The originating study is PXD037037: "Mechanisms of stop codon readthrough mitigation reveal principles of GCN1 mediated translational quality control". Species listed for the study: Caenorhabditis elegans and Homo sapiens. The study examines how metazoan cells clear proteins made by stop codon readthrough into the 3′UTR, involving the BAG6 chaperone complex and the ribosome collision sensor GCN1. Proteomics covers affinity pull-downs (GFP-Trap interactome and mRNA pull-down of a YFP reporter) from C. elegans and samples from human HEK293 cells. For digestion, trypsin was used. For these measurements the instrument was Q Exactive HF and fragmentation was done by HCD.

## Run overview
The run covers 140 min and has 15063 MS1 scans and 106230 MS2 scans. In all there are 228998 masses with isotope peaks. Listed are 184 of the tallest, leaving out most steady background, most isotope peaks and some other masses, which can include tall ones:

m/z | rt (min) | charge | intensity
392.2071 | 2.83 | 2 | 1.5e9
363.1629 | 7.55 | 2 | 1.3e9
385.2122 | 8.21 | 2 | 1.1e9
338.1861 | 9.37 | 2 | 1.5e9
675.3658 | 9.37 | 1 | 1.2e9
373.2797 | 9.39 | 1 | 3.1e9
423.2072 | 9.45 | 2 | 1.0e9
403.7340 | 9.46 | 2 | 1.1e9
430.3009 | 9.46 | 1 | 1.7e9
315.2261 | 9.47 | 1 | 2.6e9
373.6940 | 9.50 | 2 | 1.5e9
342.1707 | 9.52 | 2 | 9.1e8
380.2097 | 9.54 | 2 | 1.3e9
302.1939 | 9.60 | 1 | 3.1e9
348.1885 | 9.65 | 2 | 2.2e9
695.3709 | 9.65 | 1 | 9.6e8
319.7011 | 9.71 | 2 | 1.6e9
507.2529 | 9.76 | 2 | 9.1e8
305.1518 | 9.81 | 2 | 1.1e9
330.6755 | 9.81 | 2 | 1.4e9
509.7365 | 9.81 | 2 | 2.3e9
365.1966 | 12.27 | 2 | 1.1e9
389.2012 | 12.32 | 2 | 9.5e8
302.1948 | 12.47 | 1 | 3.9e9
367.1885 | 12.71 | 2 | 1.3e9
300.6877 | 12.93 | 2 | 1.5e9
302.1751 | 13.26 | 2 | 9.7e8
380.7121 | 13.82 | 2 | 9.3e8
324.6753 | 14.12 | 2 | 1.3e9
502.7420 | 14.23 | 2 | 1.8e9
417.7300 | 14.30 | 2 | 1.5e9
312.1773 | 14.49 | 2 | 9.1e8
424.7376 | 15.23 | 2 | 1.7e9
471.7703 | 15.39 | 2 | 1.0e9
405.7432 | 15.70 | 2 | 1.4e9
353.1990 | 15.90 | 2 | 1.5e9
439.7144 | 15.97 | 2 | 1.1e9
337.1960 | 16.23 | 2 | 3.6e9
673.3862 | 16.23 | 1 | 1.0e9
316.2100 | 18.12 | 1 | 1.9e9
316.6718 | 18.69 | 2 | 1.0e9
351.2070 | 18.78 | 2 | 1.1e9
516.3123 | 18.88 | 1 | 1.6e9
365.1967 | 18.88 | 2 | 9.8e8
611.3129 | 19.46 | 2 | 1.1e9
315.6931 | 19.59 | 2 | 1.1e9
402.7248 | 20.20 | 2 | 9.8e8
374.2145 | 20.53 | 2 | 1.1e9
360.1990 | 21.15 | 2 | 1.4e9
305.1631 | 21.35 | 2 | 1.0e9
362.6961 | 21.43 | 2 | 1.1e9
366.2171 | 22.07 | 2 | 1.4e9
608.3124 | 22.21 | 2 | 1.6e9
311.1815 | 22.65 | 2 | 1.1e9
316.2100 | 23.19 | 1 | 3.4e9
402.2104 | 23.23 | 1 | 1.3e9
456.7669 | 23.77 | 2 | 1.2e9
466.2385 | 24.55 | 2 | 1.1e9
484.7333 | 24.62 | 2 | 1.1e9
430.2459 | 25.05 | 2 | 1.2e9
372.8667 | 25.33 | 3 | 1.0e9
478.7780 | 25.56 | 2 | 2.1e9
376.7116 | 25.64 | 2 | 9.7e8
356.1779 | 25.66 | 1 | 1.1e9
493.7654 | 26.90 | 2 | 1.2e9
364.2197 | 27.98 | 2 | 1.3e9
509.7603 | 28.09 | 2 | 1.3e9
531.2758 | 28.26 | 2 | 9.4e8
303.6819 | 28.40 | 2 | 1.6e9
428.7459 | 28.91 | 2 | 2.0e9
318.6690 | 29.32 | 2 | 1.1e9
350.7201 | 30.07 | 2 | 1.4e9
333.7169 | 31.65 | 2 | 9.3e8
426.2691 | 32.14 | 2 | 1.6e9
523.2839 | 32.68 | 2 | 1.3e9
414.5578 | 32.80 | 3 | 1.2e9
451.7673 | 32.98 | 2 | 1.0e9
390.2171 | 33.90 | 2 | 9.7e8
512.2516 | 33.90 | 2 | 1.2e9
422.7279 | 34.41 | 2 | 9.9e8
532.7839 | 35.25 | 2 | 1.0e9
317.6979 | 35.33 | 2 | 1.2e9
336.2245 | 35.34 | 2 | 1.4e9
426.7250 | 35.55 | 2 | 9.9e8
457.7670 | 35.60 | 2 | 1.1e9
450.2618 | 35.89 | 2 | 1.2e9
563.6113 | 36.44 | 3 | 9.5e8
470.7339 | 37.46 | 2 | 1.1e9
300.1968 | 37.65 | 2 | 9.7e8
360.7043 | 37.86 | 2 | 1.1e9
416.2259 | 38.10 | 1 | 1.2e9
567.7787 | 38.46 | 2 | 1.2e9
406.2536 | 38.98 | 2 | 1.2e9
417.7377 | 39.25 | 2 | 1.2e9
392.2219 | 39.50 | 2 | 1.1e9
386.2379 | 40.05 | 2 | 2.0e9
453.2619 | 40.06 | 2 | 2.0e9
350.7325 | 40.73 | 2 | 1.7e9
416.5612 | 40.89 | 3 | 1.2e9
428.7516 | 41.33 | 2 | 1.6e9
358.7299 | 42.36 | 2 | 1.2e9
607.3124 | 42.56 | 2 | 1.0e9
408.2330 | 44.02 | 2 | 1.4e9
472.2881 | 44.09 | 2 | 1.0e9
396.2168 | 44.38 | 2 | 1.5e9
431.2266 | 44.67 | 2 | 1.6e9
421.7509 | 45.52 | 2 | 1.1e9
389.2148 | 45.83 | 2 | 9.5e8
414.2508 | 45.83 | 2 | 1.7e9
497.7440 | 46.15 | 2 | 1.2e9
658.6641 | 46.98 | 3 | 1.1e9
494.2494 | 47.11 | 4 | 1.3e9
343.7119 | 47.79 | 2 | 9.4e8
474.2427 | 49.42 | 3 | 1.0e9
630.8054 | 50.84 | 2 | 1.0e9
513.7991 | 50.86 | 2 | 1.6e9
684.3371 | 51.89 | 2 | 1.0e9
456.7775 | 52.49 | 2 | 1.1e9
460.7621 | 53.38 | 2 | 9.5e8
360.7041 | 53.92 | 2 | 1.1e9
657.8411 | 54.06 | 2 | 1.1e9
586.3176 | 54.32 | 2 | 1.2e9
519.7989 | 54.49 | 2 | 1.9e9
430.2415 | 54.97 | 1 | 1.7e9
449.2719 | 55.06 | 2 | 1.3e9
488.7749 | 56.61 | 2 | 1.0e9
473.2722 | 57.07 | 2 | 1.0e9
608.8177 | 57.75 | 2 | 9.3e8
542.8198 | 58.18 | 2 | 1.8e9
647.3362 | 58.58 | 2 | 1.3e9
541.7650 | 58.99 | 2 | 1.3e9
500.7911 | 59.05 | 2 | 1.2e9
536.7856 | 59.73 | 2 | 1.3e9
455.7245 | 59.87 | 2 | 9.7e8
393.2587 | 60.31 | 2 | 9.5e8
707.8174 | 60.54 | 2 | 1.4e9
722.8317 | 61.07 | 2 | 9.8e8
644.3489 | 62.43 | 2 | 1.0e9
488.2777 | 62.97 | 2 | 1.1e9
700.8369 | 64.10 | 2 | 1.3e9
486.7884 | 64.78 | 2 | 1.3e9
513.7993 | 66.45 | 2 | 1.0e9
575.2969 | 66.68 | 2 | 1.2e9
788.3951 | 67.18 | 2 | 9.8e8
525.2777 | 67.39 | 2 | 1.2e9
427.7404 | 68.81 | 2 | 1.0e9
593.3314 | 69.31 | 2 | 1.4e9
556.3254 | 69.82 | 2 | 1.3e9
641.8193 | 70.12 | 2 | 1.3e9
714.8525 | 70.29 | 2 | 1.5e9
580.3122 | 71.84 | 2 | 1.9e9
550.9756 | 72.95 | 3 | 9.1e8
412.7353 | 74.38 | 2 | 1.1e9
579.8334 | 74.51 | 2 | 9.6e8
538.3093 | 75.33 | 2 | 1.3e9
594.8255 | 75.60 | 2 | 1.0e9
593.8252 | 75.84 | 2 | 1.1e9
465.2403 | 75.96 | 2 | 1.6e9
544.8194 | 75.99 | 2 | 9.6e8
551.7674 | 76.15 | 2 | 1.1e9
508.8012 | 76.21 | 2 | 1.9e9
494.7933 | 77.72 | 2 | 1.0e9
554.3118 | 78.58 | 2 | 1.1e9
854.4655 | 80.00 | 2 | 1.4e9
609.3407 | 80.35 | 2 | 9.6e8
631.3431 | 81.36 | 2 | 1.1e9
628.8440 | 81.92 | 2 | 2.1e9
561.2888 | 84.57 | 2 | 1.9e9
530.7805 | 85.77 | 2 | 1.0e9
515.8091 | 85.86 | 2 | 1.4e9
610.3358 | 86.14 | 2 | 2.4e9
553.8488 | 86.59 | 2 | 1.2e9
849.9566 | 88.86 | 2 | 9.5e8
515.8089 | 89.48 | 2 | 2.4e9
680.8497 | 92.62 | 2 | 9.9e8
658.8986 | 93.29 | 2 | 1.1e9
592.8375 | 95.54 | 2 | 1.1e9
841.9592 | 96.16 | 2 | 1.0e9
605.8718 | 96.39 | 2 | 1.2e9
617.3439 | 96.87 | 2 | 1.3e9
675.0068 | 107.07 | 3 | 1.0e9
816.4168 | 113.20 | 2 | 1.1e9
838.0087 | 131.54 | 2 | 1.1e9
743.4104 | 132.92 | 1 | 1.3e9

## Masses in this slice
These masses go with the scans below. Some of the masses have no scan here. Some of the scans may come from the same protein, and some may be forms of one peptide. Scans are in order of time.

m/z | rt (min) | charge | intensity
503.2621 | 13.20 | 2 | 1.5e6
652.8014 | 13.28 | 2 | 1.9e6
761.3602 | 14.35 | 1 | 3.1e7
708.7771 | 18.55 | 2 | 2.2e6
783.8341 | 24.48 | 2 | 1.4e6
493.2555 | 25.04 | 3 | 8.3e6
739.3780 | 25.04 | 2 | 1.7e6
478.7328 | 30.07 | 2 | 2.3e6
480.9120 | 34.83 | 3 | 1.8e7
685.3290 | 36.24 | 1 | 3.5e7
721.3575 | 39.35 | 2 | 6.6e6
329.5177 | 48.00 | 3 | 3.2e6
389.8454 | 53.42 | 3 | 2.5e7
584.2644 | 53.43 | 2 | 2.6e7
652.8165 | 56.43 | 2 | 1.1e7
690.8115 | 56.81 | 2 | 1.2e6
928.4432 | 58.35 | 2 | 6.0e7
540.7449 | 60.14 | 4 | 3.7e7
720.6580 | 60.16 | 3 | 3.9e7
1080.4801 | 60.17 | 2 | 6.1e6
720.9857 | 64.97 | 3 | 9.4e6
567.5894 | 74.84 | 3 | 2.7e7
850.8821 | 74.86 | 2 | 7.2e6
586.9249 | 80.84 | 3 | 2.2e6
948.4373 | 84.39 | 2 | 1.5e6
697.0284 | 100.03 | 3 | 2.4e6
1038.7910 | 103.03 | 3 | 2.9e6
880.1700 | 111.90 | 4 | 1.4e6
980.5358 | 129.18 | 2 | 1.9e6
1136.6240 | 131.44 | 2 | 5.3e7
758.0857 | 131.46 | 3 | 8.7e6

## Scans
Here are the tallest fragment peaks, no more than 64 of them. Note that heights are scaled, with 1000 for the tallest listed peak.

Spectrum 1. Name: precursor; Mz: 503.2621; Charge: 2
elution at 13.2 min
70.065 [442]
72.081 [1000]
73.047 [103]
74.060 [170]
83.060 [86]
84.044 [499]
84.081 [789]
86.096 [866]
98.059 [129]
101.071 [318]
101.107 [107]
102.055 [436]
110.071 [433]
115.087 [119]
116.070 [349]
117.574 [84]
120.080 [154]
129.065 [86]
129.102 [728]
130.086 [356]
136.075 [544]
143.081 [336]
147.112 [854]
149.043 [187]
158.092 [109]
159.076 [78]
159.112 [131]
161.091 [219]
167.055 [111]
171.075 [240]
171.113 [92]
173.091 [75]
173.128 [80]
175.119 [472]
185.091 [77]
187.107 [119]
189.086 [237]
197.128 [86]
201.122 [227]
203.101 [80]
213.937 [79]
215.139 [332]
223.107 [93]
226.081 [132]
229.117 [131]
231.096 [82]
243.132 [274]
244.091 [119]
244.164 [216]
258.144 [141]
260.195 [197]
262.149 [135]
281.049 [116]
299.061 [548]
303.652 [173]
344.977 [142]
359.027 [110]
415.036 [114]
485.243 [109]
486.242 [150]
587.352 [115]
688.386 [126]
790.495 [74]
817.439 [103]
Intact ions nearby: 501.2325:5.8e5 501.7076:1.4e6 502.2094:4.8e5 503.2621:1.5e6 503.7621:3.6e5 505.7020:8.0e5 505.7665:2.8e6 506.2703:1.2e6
Candidate: STETAQQLK
Confidence: 0.99
Protein: Negative elongation factor A (NELFA, Q9H3P2, Homo sapiens)
Fragment annotation: 86.096 [imm L/I]; 147.112 [y1]; 84.081 [imm K-NH3]; 129.102 [y1-H2O]; 84.044 [imm E-H2O]; 102.055 [imm E]; 130.086 [y1-NH3]; 101.071 [imm Q]; 171.075 [b2-H2O]; 189.086 [b2]; 161.091 [a2]; 260.195 [y2]; 74.060 [imm T]; 688.386 [y6]; 587.352 [y5]; 101.107 [imm K]; 817.439 [y7]

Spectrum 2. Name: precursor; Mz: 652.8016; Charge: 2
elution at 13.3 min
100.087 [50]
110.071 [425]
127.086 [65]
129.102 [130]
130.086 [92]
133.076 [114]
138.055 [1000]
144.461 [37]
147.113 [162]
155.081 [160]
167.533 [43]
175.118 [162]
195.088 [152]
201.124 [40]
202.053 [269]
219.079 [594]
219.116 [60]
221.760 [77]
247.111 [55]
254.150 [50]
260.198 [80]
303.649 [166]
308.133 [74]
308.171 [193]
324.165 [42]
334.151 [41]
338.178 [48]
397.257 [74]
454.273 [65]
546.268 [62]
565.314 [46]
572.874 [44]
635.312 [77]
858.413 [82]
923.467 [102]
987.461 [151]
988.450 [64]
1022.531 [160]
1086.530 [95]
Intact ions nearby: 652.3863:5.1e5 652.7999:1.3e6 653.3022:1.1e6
Candidate: AM(+15.99)VEEM(+15.99)QGHLK
Confidence: 0.99
Protein: Transducin beta-like protein 2 (TBL2, Q9Y4P3, Homo sapiens)
Fragment annotation: 219.079 [b2]; 110.071 [imm H]; 308.171 [int GHL]; 147.113 [y1]; 1022.531 [y9-CH4SO]; 155.081 [b2-CH4SO]; 987.461 [y8]; 129.102 [y1-H2O]; 1086.530 [y9]; 130.086 [y1-NH3]; 858.413 [y7]; 260.198 [y2]; 397.257 [y3]; 454.273 [y4]; 254.150 [b3-CH4SO]; 565.314 [y5-NH3]

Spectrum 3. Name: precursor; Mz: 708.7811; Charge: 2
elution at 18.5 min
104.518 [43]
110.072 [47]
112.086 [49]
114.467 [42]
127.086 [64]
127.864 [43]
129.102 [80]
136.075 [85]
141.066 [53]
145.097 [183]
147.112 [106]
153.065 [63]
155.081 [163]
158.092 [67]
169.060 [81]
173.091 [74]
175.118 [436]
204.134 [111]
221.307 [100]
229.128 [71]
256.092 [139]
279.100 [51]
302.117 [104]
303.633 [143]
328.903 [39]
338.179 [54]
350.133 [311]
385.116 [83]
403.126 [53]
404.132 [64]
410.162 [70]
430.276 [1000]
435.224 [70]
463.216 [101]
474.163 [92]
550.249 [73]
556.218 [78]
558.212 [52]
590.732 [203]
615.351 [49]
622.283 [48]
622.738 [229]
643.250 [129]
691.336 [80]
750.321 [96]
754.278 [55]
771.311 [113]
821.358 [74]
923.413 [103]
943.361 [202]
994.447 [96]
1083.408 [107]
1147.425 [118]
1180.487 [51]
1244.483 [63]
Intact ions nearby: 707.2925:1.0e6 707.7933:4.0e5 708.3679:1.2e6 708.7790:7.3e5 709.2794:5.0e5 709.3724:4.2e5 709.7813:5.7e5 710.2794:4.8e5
Candidate: none found

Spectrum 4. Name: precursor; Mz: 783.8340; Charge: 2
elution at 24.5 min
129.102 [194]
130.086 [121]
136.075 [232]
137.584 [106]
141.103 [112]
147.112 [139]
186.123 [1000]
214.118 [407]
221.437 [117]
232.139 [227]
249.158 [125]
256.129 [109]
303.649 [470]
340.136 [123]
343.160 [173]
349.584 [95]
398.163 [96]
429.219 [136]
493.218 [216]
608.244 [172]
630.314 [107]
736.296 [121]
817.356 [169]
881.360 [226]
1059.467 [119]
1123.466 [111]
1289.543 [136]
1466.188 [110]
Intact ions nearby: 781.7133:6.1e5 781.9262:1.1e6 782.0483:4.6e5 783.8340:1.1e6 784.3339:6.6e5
Candidate: NVETNQC(+57.02)LDNM(+15.99)GR
Confidence: 0.99
Protein: Polypeptide N-acetylgalactosaminyltransferase 13 (GALNT13, Q8IUC8, Homo sapiens)
Fragment annotation: 186.123 [a2]; 214.118 [b2]; 232.139 [y2]; 881.360 [y7]; 493.218 [y4]; 343.160 [b3]; 608.244 [y5]; 817.356 [y7-CH4SO]; 429.219 [y4-CH4SO]; 1059.467 [y9-CH4SO]; 1123.466 [y9]

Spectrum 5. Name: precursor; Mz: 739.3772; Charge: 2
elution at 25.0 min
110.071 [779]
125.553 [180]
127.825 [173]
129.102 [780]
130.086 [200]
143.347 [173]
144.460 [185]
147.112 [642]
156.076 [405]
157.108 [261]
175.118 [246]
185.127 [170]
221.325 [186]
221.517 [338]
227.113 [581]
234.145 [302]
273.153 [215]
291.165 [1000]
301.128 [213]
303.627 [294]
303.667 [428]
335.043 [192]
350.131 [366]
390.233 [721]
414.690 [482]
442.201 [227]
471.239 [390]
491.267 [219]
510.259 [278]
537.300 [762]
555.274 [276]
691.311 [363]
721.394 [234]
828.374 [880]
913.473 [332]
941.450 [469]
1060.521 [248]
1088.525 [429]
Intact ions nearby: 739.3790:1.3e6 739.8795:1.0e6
Candidate: RQYENHIFVGSK
Confidence: 0.99
Protein: Large ribosomal subunit protein mL65 (MRPS30, Q9NP92, Homo sapiens)
Fragment annotation: 291.165 [y3]; 828.374 [b6]; 129.102 [y1-H2O]; 110.071 [imm H]; 537.300 [y5]; 390.233 [y4]; 147.112 [y1]; 414.690 [b6^2+]; 941.450 [b7]; 1088.525 [b8]; 471.239 [b7^2+]; 691.311 [b5]; 234.145 [y2]; 273.153 [y3-H2O]; 130.086 [y1-NH3]

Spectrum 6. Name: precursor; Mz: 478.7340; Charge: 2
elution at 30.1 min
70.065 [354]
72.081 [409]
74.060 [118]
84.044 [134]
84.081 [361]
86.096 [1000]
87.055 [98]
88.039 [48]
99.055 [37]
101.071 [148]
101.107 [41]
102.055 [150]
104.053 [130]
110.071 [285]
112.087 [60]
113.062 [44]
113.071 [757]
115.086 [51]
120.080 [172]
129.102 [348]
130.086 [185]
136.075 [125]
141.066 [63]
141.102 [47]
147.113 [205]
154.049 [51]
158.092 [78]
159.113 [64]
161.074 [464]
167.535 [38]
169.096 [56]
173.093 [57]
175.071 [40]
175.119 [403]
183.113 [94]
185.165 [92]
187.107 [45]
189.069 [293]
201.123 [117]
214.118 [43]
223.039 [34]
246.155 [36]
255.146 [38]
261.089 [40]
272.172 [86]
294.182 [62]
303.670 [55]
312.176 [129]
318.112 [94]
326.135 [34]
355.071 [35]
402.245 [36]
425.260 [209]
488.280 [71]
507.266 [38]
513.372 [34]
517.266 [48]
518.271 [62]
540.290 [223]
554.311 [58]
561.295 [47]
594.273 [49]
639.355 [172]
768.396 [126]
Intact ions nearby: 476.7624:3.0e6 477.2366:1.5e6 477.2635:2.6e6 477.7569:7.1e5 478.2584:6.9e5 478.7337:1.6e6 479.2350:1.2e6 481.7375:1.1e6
Candidate: GMEVDIHR
Confidence: 0.99
Protein: Paraneoplastic antigen-like protein 8A (PNMA8A, Q86V59, Homo sapiens)
Fragment annotation: 86.096 [imm L/I]; 161.074 [a2]; 72.081 [imm V]; 175.119 [y1]; 189.069 [b2]; 110.071 [imm H]; 540.290 [y4]; 425.260 [y3]; 639.355 [y5]; 102.055 [imm E]; 84.044 [imm E-H2O]; 104.053 [imm M]; 312.176 [y2]; 768.396 [y6]; 318.112 [b3]; 158.092 [y1-NH3]; 112.087 [imm R-NH3]; 88.039 [imm D]; 261.089 [int ME]

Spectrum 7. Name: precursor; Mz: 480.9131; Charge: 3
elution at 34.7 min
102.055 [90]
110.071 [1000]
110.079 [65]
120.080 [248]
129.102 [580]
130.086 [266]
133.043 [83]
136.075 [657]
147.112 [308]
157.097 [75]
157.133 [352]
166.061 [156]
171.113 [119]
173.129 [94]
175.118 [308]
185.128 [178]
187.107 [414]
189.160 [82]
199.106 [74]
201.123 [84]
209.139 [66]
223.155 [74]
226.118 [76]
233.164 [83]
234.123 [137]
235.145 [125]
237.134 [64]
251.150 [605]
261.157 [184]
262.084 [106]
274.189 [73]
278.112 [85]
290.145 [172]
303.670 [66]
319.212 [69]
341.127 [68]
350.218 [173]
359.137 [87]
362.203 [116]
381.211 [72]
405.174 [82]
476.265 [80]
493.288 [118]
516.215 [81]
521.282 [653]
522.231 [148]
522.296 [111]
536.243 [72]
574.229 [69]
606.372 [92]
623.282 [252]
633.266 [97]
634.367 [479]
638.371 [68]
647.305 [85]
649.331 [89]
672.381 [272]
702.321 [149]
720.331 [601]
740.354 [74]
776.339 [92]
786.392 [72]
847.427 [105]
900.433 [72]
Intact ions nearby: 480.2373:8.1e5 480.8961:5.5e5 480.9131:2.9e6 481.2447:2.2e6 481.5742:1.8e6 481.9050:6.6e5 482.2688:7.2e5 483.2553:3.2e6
Candidate: LHVGNISPTC(+57.02)TNK
Confidence: 0.99
Protein: RNA-binding protein 4 (RBM4, Q9BWF3, Homo sapiens)
Fragment annotation: 110.071 [imm H]; 521.282 [b5]; 251.150 [b2]; 720.331 [y6]; 129.102 [y1-H2O]; 634.367 [b6]; 147.112 [y1]; 130.086 [y1-NH3]; 623.282 [y5]; 261.157 [y2]; 350.218 [b3]; 702.321 [y6-H2O]; 522.231 [y4]; 171.113 [int PT-CO]; 493.288 [a5]; 362.203 [y3]; 262.084 [int TC(+57.02)]; 173.129 [int IS-CO]; 606.372 [a6]; 359.137 [int PTC(+57.02)]; 201.123 [int IS]; 133.043 [imm C(cam)]; 157.097 [int VG]; 223.155 [a2]; 199.106 [int PT]; 574.229 [int PTC(+57.02)TN]; 341.127 [int PTC(+57.02)-H2O]; 209.139 [int HV-CO]; 237.134 [int HV]

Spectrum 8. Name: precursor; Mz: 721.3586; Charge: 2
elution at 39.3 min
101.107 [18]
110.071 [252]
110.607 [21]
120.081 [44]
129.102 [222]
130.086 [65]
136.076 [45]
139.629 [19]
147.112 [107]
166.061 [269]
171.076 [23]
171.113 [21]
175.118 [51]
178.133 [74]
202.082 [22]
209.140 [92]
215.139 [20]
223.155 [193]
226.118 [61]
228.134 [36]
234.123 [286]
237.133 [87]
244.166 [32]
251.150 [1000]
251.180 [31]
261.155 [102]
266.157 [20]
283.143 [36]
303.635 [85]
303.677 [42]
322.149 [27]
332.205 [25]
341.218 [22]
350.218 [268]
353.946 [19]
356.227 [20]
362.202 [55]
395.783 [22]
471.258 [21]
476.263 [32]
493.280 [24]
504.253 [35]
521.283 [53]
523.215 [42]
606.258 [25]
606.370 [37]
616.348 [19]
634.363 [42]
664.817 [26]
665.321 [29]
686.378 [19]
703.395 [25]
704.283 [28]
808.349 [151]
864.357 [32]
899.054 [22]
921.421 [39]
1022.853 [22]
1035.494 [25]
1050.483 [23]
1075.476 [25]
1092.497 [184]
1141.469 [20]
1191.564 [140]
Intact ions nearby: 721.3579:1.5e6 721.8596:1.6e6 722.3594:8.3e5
Candidate: LHVGNISPTC(+57.02)TN(+0.98)K
Confidence: 0.40
Protein: RNA-binding protein 4 (RBM4, Q9BWF3, Homo sapiens), if the peptide is right
Fragment annotation: 251.150 [b2]; 350.218 [b3]; 110.071 [imm H]; 129.102 [y1-H2O]; 223.155 [a2]; 1092.497 [y10]; 808.349 [y7]; 1191.564 [y11]; 147.112 [y1]; 209.140 [int HV-CO]; 237.133 [int HV]; 130.086 [y1-NH3]; 521.283 [b5]; 634.363 [b6]; 523.215 [y4]; 921.421 [y8]; 606.370 [a6]; 228.134 [int NI]; 504.253 [b5-NH3]; 665.321 [y12^2+ M+1]; 704.283 [y6-NH3]; 664.817 [y12^2+]; 332.205 [b3-H2O]; 1075.476 [y10-NH3]; 606.258 [y5-H2O]; 703.395 [b7-H2O]; 616.348 [b6-H2O]; 101.107 [imm K]

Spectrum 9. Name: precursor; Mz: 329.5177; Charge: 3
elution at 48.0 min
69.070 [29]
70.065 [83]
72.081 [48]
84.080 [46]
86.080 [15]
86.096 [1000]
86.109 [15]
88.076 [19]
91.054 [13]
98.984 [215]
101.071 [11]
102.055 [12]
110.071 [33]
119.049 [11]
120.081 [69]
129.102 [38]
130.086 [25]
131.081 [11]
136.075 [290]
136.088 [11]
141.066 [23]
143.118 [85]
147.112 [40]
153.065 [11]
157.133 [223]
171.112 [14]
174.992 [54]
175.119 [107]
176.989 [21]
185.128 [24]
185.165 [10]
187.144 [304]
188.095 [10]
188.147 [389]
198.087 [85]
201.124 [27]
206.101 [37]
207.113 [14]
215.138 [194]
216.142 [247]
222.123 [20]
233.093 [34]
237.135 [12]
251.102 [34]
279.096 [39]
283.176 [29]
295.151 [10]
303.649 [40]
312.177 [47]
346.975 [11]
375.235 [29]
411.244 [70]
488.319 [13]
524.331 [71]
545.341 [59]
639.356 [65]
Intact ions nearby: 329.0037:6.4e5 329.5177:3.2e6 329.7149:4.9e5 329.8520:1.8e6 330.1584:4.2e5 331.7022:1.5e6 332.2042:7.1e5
Candidate: AIYDIVHR
Confidence: 0.99
Protein: Dermatan-sulfate epimerase (DSE, Q9UL01, Homo sapiens)
Fragment annotation: 86.096 [imm L/I]; 136.075 [imm Y]; 157.133 [a2]; 175.119 [y1]; 524.331 [y4]; 411.244 [y3]; 639.356 [y5]; 72.081 [imm V]; 312.177 [y2]; 279.096 [int YD]; 251.102 [int YD-CO]; 110.071 [imm H]; 185.128 [b2]; 237.135 [int VH]; 295.151 [y2-NH3]

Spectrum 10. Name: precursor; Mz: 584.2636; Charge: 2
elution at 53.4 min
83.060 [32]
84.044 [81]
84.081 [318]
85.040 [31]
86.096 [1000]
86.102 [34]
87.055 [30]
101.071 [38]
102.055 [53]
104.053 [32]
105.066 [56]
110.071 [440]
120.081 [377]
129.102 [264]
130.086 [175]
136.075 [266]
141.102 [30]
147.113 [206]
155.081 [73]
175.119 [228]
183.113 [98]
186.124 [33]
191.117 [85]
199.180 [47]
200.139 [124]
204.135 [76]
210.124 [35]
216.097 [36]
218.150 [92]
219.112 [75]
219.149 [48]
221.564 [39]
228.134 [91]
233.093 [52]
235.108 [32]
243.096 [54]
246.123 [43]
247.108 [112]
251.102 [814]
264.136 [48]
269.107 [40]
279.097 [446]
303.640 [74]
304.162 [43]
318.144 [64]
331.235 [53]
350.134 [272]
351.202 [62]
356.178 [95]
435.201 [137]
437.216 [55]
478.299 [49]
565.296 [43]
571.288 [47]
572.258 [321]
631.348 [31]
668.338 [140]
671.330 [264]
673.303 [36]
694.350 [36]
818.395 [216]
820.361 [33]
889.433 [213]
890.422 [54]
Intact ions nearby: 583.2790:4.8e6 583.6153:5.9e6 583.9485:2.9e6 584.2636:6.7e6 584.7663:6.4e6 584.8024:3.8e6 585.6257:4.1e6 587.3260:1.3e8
Candidate: DYAFVHMER
Confidence: 0.99
Protein: RNA-binding protein 4 (RBM4, Q9BWF3, Homo sapiens) (or a close relative)
Fragment annotation: 251.102 [a2]; 279.097 [b2]; 110.071 [imm H]; 120.081 [imm F]; 572.258 [y4]; 350.134 [b3]; 136.075 [imm Y]; 671.330 [y5]; 175.119 [y1]; 818.395 [y6]; 889.433 [y7]; 435.201 [y3]; 191.117 [int AF-CO]; 84.044 [imm E-H2O]; 219.112 [int AF]; 102.055 [imm E]; 304.162 [y2]; 269.107 [int HM]; 235.108 [int YA]; 104.053 [imm M]

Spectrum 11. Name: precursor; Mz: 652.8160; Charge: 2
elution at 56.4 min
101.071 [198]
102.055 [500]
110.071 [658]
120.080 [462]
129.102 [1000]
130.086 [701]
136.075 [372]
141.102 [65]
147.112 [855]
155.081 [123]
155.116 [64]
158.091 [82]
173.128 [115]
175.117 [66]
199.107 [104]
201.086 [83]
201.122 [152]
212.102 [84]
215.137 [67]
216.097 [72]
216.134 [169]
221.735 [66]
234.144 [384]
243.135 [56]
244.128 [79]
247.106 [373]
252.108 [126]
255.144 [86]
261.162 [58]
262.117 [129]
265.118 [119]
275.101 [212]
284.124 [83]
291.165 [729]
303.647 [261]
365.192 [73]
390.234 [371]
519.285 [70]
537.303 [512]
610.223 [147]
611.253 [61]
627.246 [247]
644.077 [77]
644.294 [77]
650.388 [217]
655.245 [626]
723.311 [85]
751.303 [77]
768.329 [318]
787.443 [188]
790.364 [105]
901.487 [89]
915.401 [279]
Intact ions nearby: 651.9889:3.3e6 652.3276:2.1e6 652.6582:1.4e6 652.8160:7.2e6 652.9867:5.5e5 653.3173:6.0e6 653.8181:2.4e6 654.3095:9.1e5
Relative to scan 5, this peptide measures about 173.12 Da lighter. Recurring here: that scan's y1, y2, y3, y4 and y5. Moved by the same mass: scan 5's b6 to 655.245 (b5 here), b7 to 768.329 (b6 here), b8 to 915.401 (b7 here).
Candidate: (-17.03)-QYENHIFVGSK
Confidence: 0.99
Protein: Large ribosomal subunit protein mL65 (MRPS30, Q9NP92, Homo sapiens)
Fragment annotation: 129.102 [y1-H2O]; 147.112 [y1]; 291.165 [y3]; 130.086 [y1-NH3]; 110.071 [imm H]; 655.245 [b5]; 537.303 [y5]; 102.055 [imm E]; 120.080 [imm F]; 234.144 [y2]; 247.106 [a2]; 136.075 [imm Y]; 390.234 [y4]; 768.329 [b6]; 915.401 [b7]; 627.246 [a5]; 650.388 [y6]; 275.101 [b2]; 101.071 [imm Q]; 787.443 [y7]; 216.134 [y2-H2O]; 252.108 [int NH]; 901.487 [y8]; 244.128 [int VGS]; 751.303 [b6-NH3]; 365.192 [int NHI]; 261.162 [int IF]

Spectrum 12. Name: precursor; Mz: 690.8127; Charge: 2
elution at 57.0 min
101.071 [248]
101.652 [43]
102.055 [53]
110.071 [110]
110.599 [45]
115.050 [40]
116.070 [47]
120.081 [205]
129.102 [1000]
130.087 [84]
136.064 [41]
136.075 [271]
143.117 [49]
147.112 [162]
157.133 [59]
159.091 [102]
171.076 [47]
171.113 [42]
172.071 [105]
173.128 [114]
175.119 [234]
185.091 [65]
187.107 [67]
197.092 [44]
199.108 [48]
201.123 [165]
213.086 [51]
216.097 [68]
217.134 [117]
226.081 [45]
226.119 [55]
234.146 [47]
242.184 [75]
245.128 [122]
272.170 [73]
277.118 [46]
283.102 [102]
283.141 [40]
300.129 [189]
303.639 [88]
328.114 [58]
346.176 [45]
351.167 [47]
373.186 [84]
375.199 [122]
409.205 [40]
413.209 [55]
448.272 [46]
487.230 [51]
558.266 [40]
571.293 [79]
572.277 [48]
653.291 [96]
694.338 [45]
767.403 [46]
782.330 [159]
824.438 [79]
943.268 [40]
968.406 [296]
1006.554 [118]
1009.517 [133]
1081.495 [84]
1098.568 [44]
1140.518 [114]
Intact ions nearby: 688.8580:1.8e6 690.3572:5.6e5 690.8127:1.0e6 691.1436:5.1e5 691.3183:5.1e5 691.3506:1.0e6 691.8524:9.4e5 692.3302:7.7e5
Candidate: GNQLWEYDAER
Confidence: 0.99
Protein: Polypeptide N-acetylgalactosaminyltransferase 13 (GALNT13, Q8IUC8, Homo sapiens)
Fragment annotation: 968.406 [y7]; 136.075 [imm Y]; 101.071 [imm Q]; 175.119 [y1]; 300.129 [b3]; 782.330 [y6]; 375.199 [y3]; 172.071 [b2]; 283.102 [b3-NH3]; 159.091 [imm W]; 653.291 [y5]; 1081.495 [y8]; 413.209 [b4]; 102.055 [imm E]

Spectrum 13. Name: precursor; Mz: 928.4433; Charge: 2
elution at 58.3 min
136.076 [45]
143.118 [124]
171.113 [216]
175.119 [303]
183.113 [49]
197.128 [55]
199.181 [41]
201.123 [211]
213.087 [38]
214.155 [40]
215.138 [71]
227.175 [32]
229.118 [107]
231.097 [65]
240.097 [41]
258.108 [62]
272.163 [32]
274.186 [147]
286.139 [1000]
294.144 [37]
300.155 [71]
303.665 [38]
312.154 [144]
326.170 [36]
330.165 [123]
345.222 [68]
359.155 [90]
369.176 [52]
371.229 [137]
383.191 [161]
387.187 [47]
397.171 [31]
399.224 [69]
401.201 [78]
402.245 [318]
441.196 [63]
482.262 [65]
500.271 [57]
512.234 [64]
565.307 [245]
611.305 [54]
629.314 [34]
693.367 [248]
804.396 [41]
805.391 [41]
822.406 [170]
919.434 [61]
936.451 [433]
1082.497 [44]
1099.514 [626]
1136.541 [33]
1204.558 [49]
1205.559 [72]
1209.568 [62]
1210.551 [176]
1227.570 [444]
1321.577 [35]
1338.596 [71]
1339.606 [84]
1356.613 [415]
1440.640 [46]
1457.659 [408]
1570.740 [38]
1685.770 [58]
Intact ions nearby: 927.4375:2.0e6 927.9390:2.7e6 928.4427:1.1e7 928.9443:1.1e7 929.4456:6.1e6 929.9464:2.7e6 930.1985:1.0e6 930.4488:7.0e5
Candidate: VADLTEQYNEQYGAVR
Confidence: 0.99
Protein: RNA-binding protein 4 (RBM4, Q9BWF3, Homo sapiens)
Fragment annotation: 286.139 [b3]; 1099.514 [y9]; 1227.570 [y10]; 936.451 [y8]; 1356.613 [y11]; 1457.659 [y12]; 402.245 [y4]; 175.119 [y1]; 693.367 [y6]; 565.307 [y5]; 171.113 [b2]; 201.123 [int DL-CO]; 1210.551 [y10-NH3]; 822.406 [y7]; 274.186 [y2]; 312.154 [int DLT-H2O]; 371.229 [a4]; 143.118 [a2]; 330.165 [int DLT]; 229.118 [int DL]; 359.155 [int TEQ]; 1339.606 [y11-H2O M+1]; 401.201 [int ADLT]; 300.155 [int ADL]; 1338.596 [y11-H2O]; 215.138 [int LT]; 399.224 [b4]; 345.222 [y3]; 231.097 [int TE]; 482.262 [b5-H2O]; 258.108 [int EQ]; 1209.568 [y10-H2O]; 919.434 [p-H2O^2+]; 1685.770 [y14]; 500.271 [b5]; 197.128 [int LT-H2O]; 611.305 [b6-H2O]; 1440.640 [y12-NH3]; 136.076 [imm Y]; 1082.497 [y9-NH3]; 805.391 [y7-NH3]; 240.097 [int EQ-H2O]; 804.396 [y7-H2O]; 213.087 [int TE-H2O]; 1570.740 [y13]; 629.314 [b6]

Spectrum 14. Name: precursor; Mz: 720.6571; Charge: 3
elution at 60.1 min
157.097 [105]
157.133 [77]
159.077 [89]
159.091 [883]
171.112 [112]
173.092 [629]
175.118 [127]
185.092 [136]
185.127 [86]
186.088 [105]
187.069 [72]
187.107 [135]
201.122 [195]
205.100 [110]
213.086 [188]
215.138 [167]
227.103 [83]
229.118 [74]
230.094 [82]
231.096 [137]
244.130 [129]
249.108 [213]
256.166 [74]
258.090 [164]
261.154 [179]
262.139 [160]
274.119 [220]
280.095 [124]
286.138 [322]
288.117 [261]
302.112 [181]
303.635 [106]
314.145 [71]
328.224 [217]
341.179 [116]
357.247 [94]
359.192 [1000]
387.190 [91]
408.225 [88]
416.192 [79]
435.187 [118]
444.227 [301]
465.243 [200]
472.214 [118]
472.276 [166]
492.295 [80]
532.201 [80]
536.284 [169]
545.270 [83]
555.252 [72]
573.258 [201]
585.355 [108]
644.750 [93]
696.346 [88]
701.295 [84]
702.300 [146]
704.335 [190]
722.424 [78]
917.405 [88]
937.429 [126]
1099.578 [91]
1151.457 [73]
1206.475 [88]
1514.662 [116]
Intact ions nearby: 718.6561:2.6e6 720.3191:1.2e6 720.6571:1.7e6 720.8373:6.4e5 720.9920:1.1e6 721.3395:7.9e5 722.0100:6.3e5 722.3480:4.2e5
Candidate: TADPC(+57.02)C(+57.02)YGHTQFHLLPDK
Confidence: 0.90
Protein: Large ribosomal subunit protein mL65 (MRPS30, Q9NP92, Homo sapiens)
Fragment annotation: 359.192 [y3]; 173.092 [b2]; 288.117 [b3]; 472.276 [y4]; 262.139 [y2]; 244.130 [y2-H2O]; 341.179 [y3-H2O]; 585.355 [y5]; 722.424 [y6]

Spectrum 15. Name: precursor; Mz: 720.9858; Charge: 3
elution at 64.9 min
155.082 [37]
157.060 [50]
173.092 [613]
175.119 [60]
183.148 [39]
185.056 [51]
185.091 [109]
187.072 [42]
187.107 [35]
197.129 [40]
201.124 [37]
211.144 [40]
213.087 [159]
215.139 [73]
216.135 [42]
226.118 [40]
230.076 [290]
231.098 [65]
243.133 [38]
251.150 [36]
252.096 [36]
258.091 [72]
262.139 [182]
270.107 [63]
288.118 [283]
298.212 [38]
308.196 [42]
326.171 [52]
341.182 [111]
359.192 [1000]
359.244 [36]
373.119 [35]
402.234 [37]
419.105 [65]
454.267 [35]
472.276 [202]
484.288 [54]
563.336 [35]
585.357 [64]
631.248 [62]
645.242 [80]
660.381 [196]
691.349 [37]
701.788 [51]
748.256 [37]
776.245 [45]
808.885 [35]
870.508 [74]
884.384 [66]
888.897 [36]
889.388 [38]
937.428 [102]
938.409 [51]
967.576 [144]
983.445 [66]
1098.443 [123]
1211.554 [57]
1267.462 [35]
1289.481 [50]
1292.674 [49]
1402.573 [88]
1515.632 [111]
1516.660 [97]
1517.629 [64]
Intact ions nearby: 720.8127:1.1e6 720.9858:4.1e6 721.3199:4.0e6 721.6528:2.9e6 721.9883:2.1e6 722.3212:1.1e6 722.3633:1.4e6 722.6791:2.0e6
Compared with scan 14, the neutral mass is about 0.99 Da heavier. Recurring here: that scan's b2, b3, y2, y3, y4 and y5.
Candidate: TADPC(+57.02)C(+57.02)YGHTQ(+0.98)FHLLPDK
Confidence: 0.65
Protein: Large ribosomal subunit protein mL65 (MRPS30, Q9NP92, Homo sapiens), if the peptide is right
Fragment annotation: 359.192 [y3]; 173.092 [b2]; 288.118 [b3]; 472.276 [y4]; 262.139 [y2]; 213.087 [int DP]; 341.182 [y3-H2O]; 185.091 [int DP-CO]; 937.428 [y15^2+]; 258.091 [int PC(+57.02)]; 231.098 [int TQ(+0.98)]; 585.357 [y5]; 270.107 [b3-H2O]; 326.171 [int LPD]; 187.072 [int AD]; 211.144 [int LP]; 183.148 [int LP-CO]; 155.082 [b2-H2O]; 251.150 [int HL]; 888.897 [y14^2+]; 373.119 [int DPC(+57.02)]; 808.885 [y13^2+]; 454.267 [y4-H2O]

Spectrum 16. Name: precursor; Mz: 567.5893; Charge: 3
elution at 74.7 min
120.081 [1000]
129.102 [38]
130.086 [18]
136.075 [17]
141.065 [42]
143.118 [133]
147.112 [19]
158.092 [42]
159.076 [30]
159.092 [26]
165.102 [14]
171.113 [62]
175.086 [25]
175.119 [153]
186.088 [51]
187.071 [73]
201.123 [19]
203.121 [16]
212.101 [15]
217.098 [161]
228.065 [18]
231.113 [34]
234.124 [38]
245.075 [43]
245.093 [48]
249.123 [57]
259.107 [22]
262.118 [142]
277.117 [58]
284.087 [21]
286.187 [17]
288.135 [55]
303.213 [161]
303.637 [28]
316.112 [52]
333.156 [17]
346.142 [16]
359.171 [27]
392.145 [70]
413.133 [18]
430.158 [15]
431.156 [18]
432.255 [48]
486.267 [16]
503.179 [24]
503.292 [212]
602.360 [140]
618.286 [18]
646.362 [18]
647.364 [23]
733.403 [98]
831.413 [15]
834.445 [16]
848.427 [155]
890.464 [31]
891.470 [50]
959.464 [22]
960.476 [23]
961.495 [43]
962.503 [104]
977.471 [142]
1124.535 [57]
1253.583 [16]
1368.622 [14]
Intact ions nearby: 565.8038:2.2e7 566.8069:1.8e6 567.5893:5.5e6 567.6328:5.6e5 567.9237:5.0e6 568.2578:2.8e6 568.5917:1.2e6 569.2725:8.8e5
Candidate: FNADEFEDMVAEKR
Confidence: 0.99
Protein: Large ribosomal subunit protein uL16 (RPL10, P27635, Homo sapiens)
Fragment annotation: 120.081 [imm F]; 503.292 [y4]; 303.213 [y2]; 848.427 [y7]; 175.119 [y1]; 262.118 [b2]; 977.471 [y8]; 602.360 [y5]; 143.118 [int VA-CO]; 733.403 [y6]; 187.071 [int AD]; 392.145 [int DEF]; 171.113 [int VA]; 277.117 [int EF]; 249.123 [int EF-CO]; 1124.535 [y9]; 316.112 [int ADE]; 186.088 [int NA]; 432.255 [y3]; 245.093 [b2-NH3]; 245.075 [int DE]; 158.092 [y1-NH3]; 234.124 [a2]; 159.076 [int AD-CO]; 960.476 [y8-H2O M+1]; 259.107 [int EF-H2O]; 959.464 [y8-H2O]; 431.156 [b4-NH3]; 618.286 [y10-H2O^2+]; 286.187 [y2-NH3]; 333.156 [b3]; 346.142 [int DMV]; 1253.583 [y10]; 486.267 [y4-NH3]; 430.158 [int NADE]

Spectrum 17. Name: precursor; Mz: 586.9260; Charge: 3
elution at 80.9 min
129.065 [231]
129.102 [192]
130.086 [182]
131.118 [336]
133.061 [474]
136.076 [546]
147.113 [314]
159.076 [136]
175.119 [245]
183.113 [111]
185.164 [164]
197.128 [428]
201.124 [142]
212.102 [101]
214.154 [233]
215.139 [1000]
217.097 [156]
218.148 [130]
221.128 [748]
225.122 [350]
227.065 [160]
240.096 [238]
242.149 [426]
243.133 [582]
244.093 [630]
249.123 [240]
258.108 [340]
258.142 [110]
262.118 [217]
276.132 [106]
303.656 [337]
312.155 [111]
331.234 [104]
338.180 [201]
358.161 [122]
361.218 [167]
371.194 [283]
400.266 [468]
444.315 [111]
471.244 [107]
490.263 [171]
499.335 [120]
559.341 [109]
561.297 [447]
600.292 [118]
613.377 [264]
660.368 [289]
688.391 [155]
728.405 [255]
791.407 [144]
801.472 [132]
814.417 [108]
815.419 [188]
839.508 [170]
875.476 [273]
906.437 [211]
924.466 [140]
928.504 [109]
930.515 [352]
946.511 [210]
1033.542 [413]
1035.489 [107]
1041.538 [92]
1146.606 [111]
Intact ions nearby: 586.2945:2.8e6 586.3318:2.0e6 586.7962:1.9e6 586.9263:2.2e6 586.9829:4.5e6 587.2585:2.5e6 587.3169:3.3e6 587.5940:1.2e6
Candidate: FNADEFEDMVAEK(+58.01)R
Confidence: 0.40
Protein: Large ribosomal subunit protein uL16 (RPL10, P27635, Homo sapiens), if the peptide is right
Fragment annotation: 561.297 [y4]; 660.368 [y5]; 175.119 [y1]; 262.118 [b2]; 906.437 [y7]; 490.263 [y3]; 361.218 [y2]; 791.407 [y6]

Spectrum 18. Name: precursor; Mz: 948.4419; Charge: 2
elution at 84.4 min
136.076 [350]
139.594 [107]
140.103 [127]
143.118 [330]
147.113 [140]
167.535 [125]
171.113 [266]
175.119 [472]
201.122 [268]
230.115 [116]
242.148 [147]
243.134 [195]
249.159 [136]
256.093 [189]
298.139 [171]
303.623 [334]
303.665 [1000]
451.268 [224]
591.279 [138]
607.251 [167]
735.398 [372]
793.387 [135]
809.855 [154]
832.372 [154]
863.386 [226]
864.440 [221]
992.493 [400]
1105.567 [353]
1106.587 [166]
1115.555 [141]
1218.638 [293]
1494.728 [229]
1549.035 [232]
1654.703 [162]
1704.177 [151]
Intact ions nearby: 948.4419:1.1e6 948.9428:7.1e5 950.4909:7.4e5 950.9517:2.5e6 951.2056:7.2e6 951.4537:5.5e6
Candidate: no peptide assigned

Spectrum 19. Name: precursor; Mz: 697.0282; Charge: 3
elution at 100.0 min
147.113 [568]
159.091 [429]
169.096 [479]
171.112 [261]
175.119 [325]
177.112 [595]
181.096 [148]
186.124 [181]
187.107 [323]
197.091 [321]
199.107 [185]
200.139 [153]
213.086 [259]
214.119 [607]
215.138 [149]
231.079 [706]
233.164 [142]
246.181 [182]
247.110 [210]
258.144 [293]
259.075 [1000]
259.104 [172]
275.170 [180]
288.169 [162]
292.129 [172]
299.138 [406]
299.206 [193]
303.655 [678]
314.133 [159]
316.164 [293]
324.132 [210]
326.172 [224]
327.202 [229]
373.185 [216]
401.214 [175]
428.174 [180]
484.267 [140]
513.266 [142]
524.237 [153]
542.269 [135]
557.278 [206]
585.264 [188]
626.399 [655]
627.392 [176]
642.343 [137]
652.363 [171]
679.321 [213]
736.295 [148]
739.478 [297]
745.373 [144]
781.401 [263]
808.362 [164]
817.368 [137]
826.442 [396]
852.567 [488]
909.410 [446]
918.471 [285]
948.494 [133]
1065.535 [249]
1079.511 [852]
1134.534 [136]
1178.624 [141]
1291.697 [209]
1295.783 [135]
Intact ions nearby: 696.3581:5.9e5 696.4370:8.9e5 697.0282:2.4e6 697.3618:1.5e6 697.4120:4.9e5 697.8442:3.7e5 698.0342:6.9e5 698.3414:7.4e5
Candidate: VNPC(+57.02)IGGVILFHETLYQK selected as M+1
Confidence: 0.20
Also possible: VN(+0.98)PC(+57.02)IGGVILFHETLYQK (0.10)
Deamidation and a 13C precursor both add about 1 Da.
Protein: Fructose-bisphosphate aldolase A (ALDOA, P04075, Homo sapiens), if the peptide is right
Fragment annotation (first sequence): 214.119 [b2]; 147.113 [y1]; 197.091 [b2-NH3]; 258.144 [y2-NH3]; 918.471 [y7]; 781.401 [y6]; 1065.535 [y8]; 1291.697 [y10]; 186.124 [a2]; 275.170 [y2]; 652.363 [y5]; 1178.624 [y9]

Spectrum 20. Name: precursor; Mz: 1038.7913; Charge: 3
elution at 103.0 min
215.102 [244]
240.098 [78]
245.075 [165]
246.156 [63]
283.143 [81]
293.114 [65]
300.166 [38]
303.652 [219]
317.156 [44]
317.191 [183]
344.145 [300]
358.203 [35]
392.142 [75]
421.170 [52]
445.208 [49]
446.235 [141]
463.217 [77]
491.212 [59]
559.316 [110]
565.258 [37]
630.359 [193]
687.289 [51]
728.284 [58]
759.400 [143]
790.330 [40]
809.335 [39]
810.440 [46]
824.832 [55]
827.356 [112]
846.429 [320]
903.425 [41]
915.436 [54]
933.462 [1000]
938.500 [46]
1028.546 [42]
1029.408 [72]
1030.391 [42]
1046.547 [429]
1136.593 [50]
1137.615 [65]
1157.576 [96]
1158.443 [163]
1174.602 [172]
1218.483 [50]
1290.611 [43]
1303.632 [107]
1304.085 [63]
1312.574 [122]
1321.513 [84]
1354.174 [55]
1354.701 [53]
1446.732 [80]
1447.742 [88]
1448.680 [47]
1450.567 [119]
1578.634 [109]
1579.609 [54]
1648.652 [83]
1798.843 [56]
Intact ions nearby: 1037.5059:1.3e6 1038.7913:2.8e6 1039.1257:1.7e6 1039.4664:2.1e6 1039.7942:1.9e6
Candidate: VDEFPLC(+57.02)GH(+15.99)M(+15.99)VSDEYEQLSSEALEAAR
Confidence: 0.35
Also possible: VDEFP(+15.99)LC(+57.02)GHM(+15.99)VSDEYEQLSSEALEAAR (0.35)
These differ only in where the modification sits.
Protein: Large ribosomal subunit protein uL16 (RPL10, P27635, Homo sapiens), if the peptide is right
Fragment annotation (first sequence): 933.462 [y9]; 1046.547 [y10]; 846.429 [y8]; 344.145 [b3]; 215.102 [b2]; 630.359 [y6]; 317.191 [y3]; 1174.602 [y11]; 245.075 [int DE]; 759.400 [y7]; 446.235 [y4]; 1312.574 [y23^2+]; 559.316 [y5]; 1303.632 [y12]; 1157.576 [y11-NH3]; 1648.652 [b14]; 463.217 [a4]; 392.142 [int DEF]; 293.114 [int EY]; 1304.085 [y23-NH3^2+]; 246.156 [y2]; 491.212 [b4]; 728.284 [int PLC(+57.02)GH(+15.99)M(+15.99)]; 824.832 [b14^2+]; 421.170 [int YEQ]; 1218.483 [b10]; 1448.680 [y13-H2O]; 1028.546 [y10-H2O]; 300.166 [y3-NH3]

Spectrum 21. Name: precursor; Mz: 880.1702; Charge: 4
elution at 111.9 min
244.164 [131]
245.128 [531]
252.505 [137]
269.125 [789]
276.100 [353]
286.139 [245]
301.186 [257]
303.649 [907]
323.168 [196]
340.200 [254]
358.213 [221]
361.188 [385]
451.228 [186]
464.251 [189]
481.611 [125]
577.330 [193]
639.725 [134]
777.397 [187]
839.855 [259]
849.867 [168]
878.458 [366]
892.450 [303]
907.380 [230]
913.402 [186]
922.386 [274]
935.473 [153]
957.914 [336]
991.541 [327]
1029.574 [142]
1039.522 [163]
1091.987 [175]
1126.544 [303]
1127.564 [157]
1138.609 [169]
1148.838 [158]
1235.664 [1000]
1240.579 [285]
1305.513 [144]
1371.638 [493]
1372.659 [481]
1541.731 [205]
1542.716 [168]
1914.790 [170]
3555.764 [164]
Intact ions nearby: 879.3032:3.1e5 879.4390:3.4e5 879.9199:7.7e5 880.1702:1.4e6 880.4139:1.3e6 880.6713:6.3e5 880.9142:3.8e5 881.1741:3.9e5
Candidate: NFNAGHEHPDQNSFTFAPNGVPFITEALYGPK selected as M+1
Confidence: 0.80
Also possible: NFNAGHEHPDQNSFTFAPN(+0.98)GVPFITEALYGPK (0.10)
Deamidation and a 13C precursor both add about 1 Da.
Protein: Dermatan-sulfate epimerase (DSE, Q9UL01, Homo sapiens)
Fragment annotation (first sequence): 1235.664 [y11]; 269.125 [int PNG]; 878.458 [y8]; 957.914 [b17^2+]; 991.541 [y9]; 922.386 [b16^2+]; 839.855 [b15-H2O^2+]; 301.186 [y3]; 907.380 [b8]; 358.213 [int PFI]; 577.330 [y5]; 464.251 [y4]; 913.402 [b16-H2O^2+]; 1091.987 [b20^2+]; 1914.790 [b17]; 1138.609 [y10]; 244.164 [y2]

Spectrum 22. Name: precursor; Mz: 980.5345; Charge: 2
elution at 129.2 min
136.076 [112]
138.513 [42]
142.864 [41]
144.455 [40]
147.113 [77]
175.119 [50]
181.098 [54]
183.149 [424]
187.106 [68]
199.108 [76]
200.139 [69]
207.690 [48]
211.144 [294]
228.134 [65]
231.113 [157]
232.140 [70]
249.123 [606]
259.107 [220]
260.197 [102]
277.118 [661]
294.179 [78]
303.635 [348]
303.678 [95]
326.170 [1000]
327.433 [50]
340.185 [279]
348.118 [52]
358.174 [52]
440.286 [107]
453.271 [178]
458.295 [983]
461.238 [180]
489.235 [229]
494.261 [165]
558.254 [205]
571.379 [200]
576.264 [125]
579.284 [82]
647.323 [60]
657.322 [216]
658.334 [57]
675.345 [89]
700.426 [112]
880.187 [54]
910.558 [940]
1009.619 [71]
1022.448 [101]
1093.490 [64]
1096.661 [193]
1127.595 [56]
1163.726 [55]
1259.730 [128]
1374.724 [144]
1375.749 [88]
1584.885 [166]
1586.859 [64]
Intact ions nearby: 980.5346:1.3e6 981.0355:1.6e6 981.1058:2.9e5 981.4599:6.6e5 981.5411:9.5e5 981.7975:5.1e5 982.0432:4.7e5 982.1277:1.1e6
Candidate: EFVPLDYSVPIEIPTIK
Confidence: 0.99
Protein: Large ribosomal subunit protein mL65 (MRPS30, Q9NP92, Homo sapiens)
Fragment annotation: 326.170 [int PLD]; 458.295 [y4]; 910.558 [y8]; 277.118 [b2]; 249.123 [a2]; 183.149 [int PL-CO]; 211.144 [int PL]; 340.185 [int PIE]; 489.235 [int PLDY]; 259.107 [b2-H2O]; 571.379 [y5]; 1096.661 [y10]; 453.271 [int PIEI]; 1584.885 [y14]; 1374.724 [y12]; 1259.730 [y11]; 576.264 [int PLDYS]; 136.076 [imm Y]; 700.426 [y6]; 440.286 [y4-H2O]; 260.197 [y2]; 147.113 [y1]; 199.108 [int PT]; 1009.619 [y9]; 187.106 [int SV]; 181.098 [int PT-H2O]; 358.174 [b3-H2O]

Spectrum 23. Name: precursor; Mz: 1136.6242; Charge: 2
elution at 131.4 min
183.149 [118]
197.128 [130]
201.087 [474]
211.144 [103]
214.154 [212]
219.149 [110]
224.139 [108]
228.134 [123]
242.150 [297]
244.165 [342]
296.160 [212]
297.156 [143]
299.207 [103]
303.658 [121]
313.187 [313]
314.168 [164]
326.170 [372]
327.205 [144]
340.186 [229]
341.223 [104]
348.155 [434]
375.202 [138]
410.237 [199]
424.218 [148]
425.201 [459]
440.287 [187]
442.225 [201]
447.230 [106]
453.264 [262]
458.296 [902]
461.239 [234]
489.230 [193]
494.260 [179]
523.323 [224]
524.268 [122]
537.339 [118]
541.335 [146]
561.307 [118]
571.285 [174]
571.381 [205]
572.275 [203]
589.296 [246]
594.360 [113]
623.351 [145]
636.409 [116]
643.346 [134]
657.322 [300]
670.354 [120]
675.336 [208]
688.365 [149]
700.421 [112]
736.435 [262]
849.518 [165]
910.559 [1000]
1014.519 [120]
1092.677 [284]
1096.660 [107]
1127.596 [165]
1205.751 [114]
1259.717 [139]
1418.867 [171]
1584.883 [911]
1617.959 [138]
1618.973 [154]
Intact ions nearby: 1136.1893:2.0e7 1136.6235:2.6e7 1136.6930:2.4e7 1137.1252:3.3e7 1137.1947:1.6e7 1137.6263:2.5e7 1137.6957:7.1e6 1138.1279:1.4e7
Compared with scan 22, this peptide measures about 312.18 Da heavier. The peaks in common include that scan's y4, y5, y6, y8, y10, y11 and y14. Shifted by that mass: scan 22's b2 to 589.296 (b5 here).
Candidate: QLAEFVPLDYSVPIEIPTIK
Confidence: 0.99
Protein: Large ribosomal subunit protein mL65 (MRPS30, Q9NP92, Homo sapiens)
Fragment annotation: 910.559 [y8]; 1584.883 [y14]; 458.296 [y4]; 201.087 [int AE]; 425.201 [b4-NH3]; 348.155 [int AEF]; 326.170 [int PLD]; 313.187 [b3]; 242.150 [b2]; 589.296 [b5]; 461.239 [int LAEF]; 340.186 [int PIE]; 296.160 [b3-NH3]; 214.154 [a2]; 675.336 [int PLDYSV]; 571.381 [y5]; 572.275 [b5-NH3]; 442.225 [b4]; 489.230 [int PLDY]; 440.287 [y4-H2O]; 571.285 [b5-H2O]; 314.168 [int LAE]; 688.365 [b6]; 424.218 [b4-H2O]; 1259.717 [y11]; 197.128 [int VP]; 670.354 [b6-H2O]; 183.149 [int PL-CO]; 700.421 [y6]; 224.139 [b2-H2O]; 1096.660 [y10]; 211.144 [int PL]
Apparently also in the isolation window: LLGGVTIAQGGVLPNIQAVLLPK/2 at m/z 1136.19, with 244.165 [y2]; 541.335 [b6]; 1092.677 [y10]; 1418.867 [y14]; 1617.959 [y16]

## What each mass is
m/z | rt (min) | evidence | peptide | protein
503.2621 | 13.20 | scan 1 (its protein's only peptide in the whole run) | STETAQQLK | NELFA (rests on one peptide)
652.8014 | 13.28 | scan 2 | AM(+15.99)VEEM(+15.99)QGHLK | TBL2
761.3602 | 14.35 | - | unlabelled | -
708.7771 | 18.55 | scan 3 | unlabelled | -
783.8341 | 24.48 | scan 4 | NVETNQC(+57.02)LDNM(+15.99)GR | GALNT13
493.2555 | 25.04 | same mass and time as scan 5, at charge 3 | RQYENHIFVGSK | MRPS30
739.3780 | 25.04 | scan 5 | RQYENHIFVGSK | MRPS30
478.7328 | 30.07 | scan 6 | GMEVDIHR | PNMA8A
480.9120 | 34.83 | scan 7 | LHVGNISPTC(+57.02)TNK | RBM4
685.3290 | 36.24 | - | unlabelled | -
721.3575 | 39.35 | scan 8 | LHVGNISPTC(+57.02)TN(+0.98)K (only a guess) | RBM4, if the peptide is right
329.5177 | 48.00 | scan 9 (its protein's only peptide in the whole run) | AIYDIVHR | DSE (rests on one peptide)
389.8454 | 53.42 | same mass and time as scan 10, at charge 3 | DYAFVHMER | RBM4 (or a close relative)
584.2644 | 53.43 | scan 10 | DYAFVHMER | RBM4 (or a close relative)
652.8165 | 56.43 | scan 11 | (-17.03)-QYENHIFVGSK | MRPS30
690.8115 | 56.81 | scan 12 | GNQLWEYDAER | GALNT13
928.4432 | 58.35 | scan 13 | VADLTEQYNEQYGAVR | RBM4
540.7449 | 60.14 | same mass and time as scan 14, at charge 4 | TADPC(+57.02)C(+57.02)YGHTQFHLLPDK | MRPS30
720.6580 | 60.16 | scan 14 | TADPC(+57.02)C(+57.02)YGHTQFHLLPDK | MRPS30
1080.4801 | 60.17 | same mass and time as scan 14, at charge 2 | TADPC(+57.02)C(+57.02)YGHTQFHLLPDK | MRPS30
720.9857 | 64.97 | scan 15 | TADPC(+57.02)C(+57.02)YGHTQ(+0.98)FHLLPDK (uncertain) | MRPS30, if the peptide is right
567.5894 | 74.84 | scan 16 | FNADEFEDMVAEKR | RPL10
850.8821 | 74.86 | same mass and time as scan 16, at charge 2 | FNADEFEDMVAEKR | RPL10
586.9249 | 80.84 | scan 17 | FNADEFEDMVAEK(+58.01)R (only a guess) | RPL10, if the peptide is right
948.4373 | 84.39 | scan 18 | unlabelled | -
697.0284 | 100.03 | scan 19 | VNPC(+57.02)IGGVILFHETLYQK selected as M+1 (only a guess) | ALDOA, if the peptide is right
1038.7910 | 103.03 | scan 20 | VDEFPLC(+57.02)GH(+15.99)M(+15.99)VSDEYEQLSSEALEAAR (only a guess) | RPL10, if the peptide is right
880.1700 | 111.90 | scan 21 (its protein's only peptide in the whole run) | NFNAGHEHPDQNSFTFAPNGVPFITEALYGPK selected as M+1 (uncertain) | DSE (rests on one peptide)
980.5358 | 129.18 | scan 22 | EFVPLDYSVPIEIPTIK | MRPS30
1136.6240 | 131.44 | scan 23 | QLAEFVPLDYSVPIEIPTIK | MRPS30
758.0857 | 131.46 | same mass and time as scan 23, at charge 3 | QLAEFVPLDYSVPIEIPTIK | MRPS30

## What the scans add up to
- Scans 4 and 12: 2 peptides of Polypeptide N-acetylgalactosaminyltransferase 13 (GALNT13, Q8IUC8, Homo sapiens). These scans cover residues 435-447 and 501-511 of its 556 residues.
- Scans 5, 11, 14, 22 and 23: 5 peptides of Large ribosomal subunit protein mL65 (MRPS30, Q9NP92, Homo sapiens). These scans cover residues 246-265 and 276-305 of its 439 residues. Scan 15 may belong here too.
- Scans 7, 10 and 13: 3 peptides of RNA-binding protein 4 (RBM4, Q9BWF3, Homo sapiens). These scans cover residues 80-92, 112-120 and 183-198 of its 364 residues. 1 of the peptides could also come from a close relative. Scan 8 may belong here too.
- Scans 9 and 21: 2 peptides of Dermatan-sulfate epimerase (DSE, Q9UL01, Homo sapiens). These scans cover residues 426-433 and 445-476 of its 958 residues.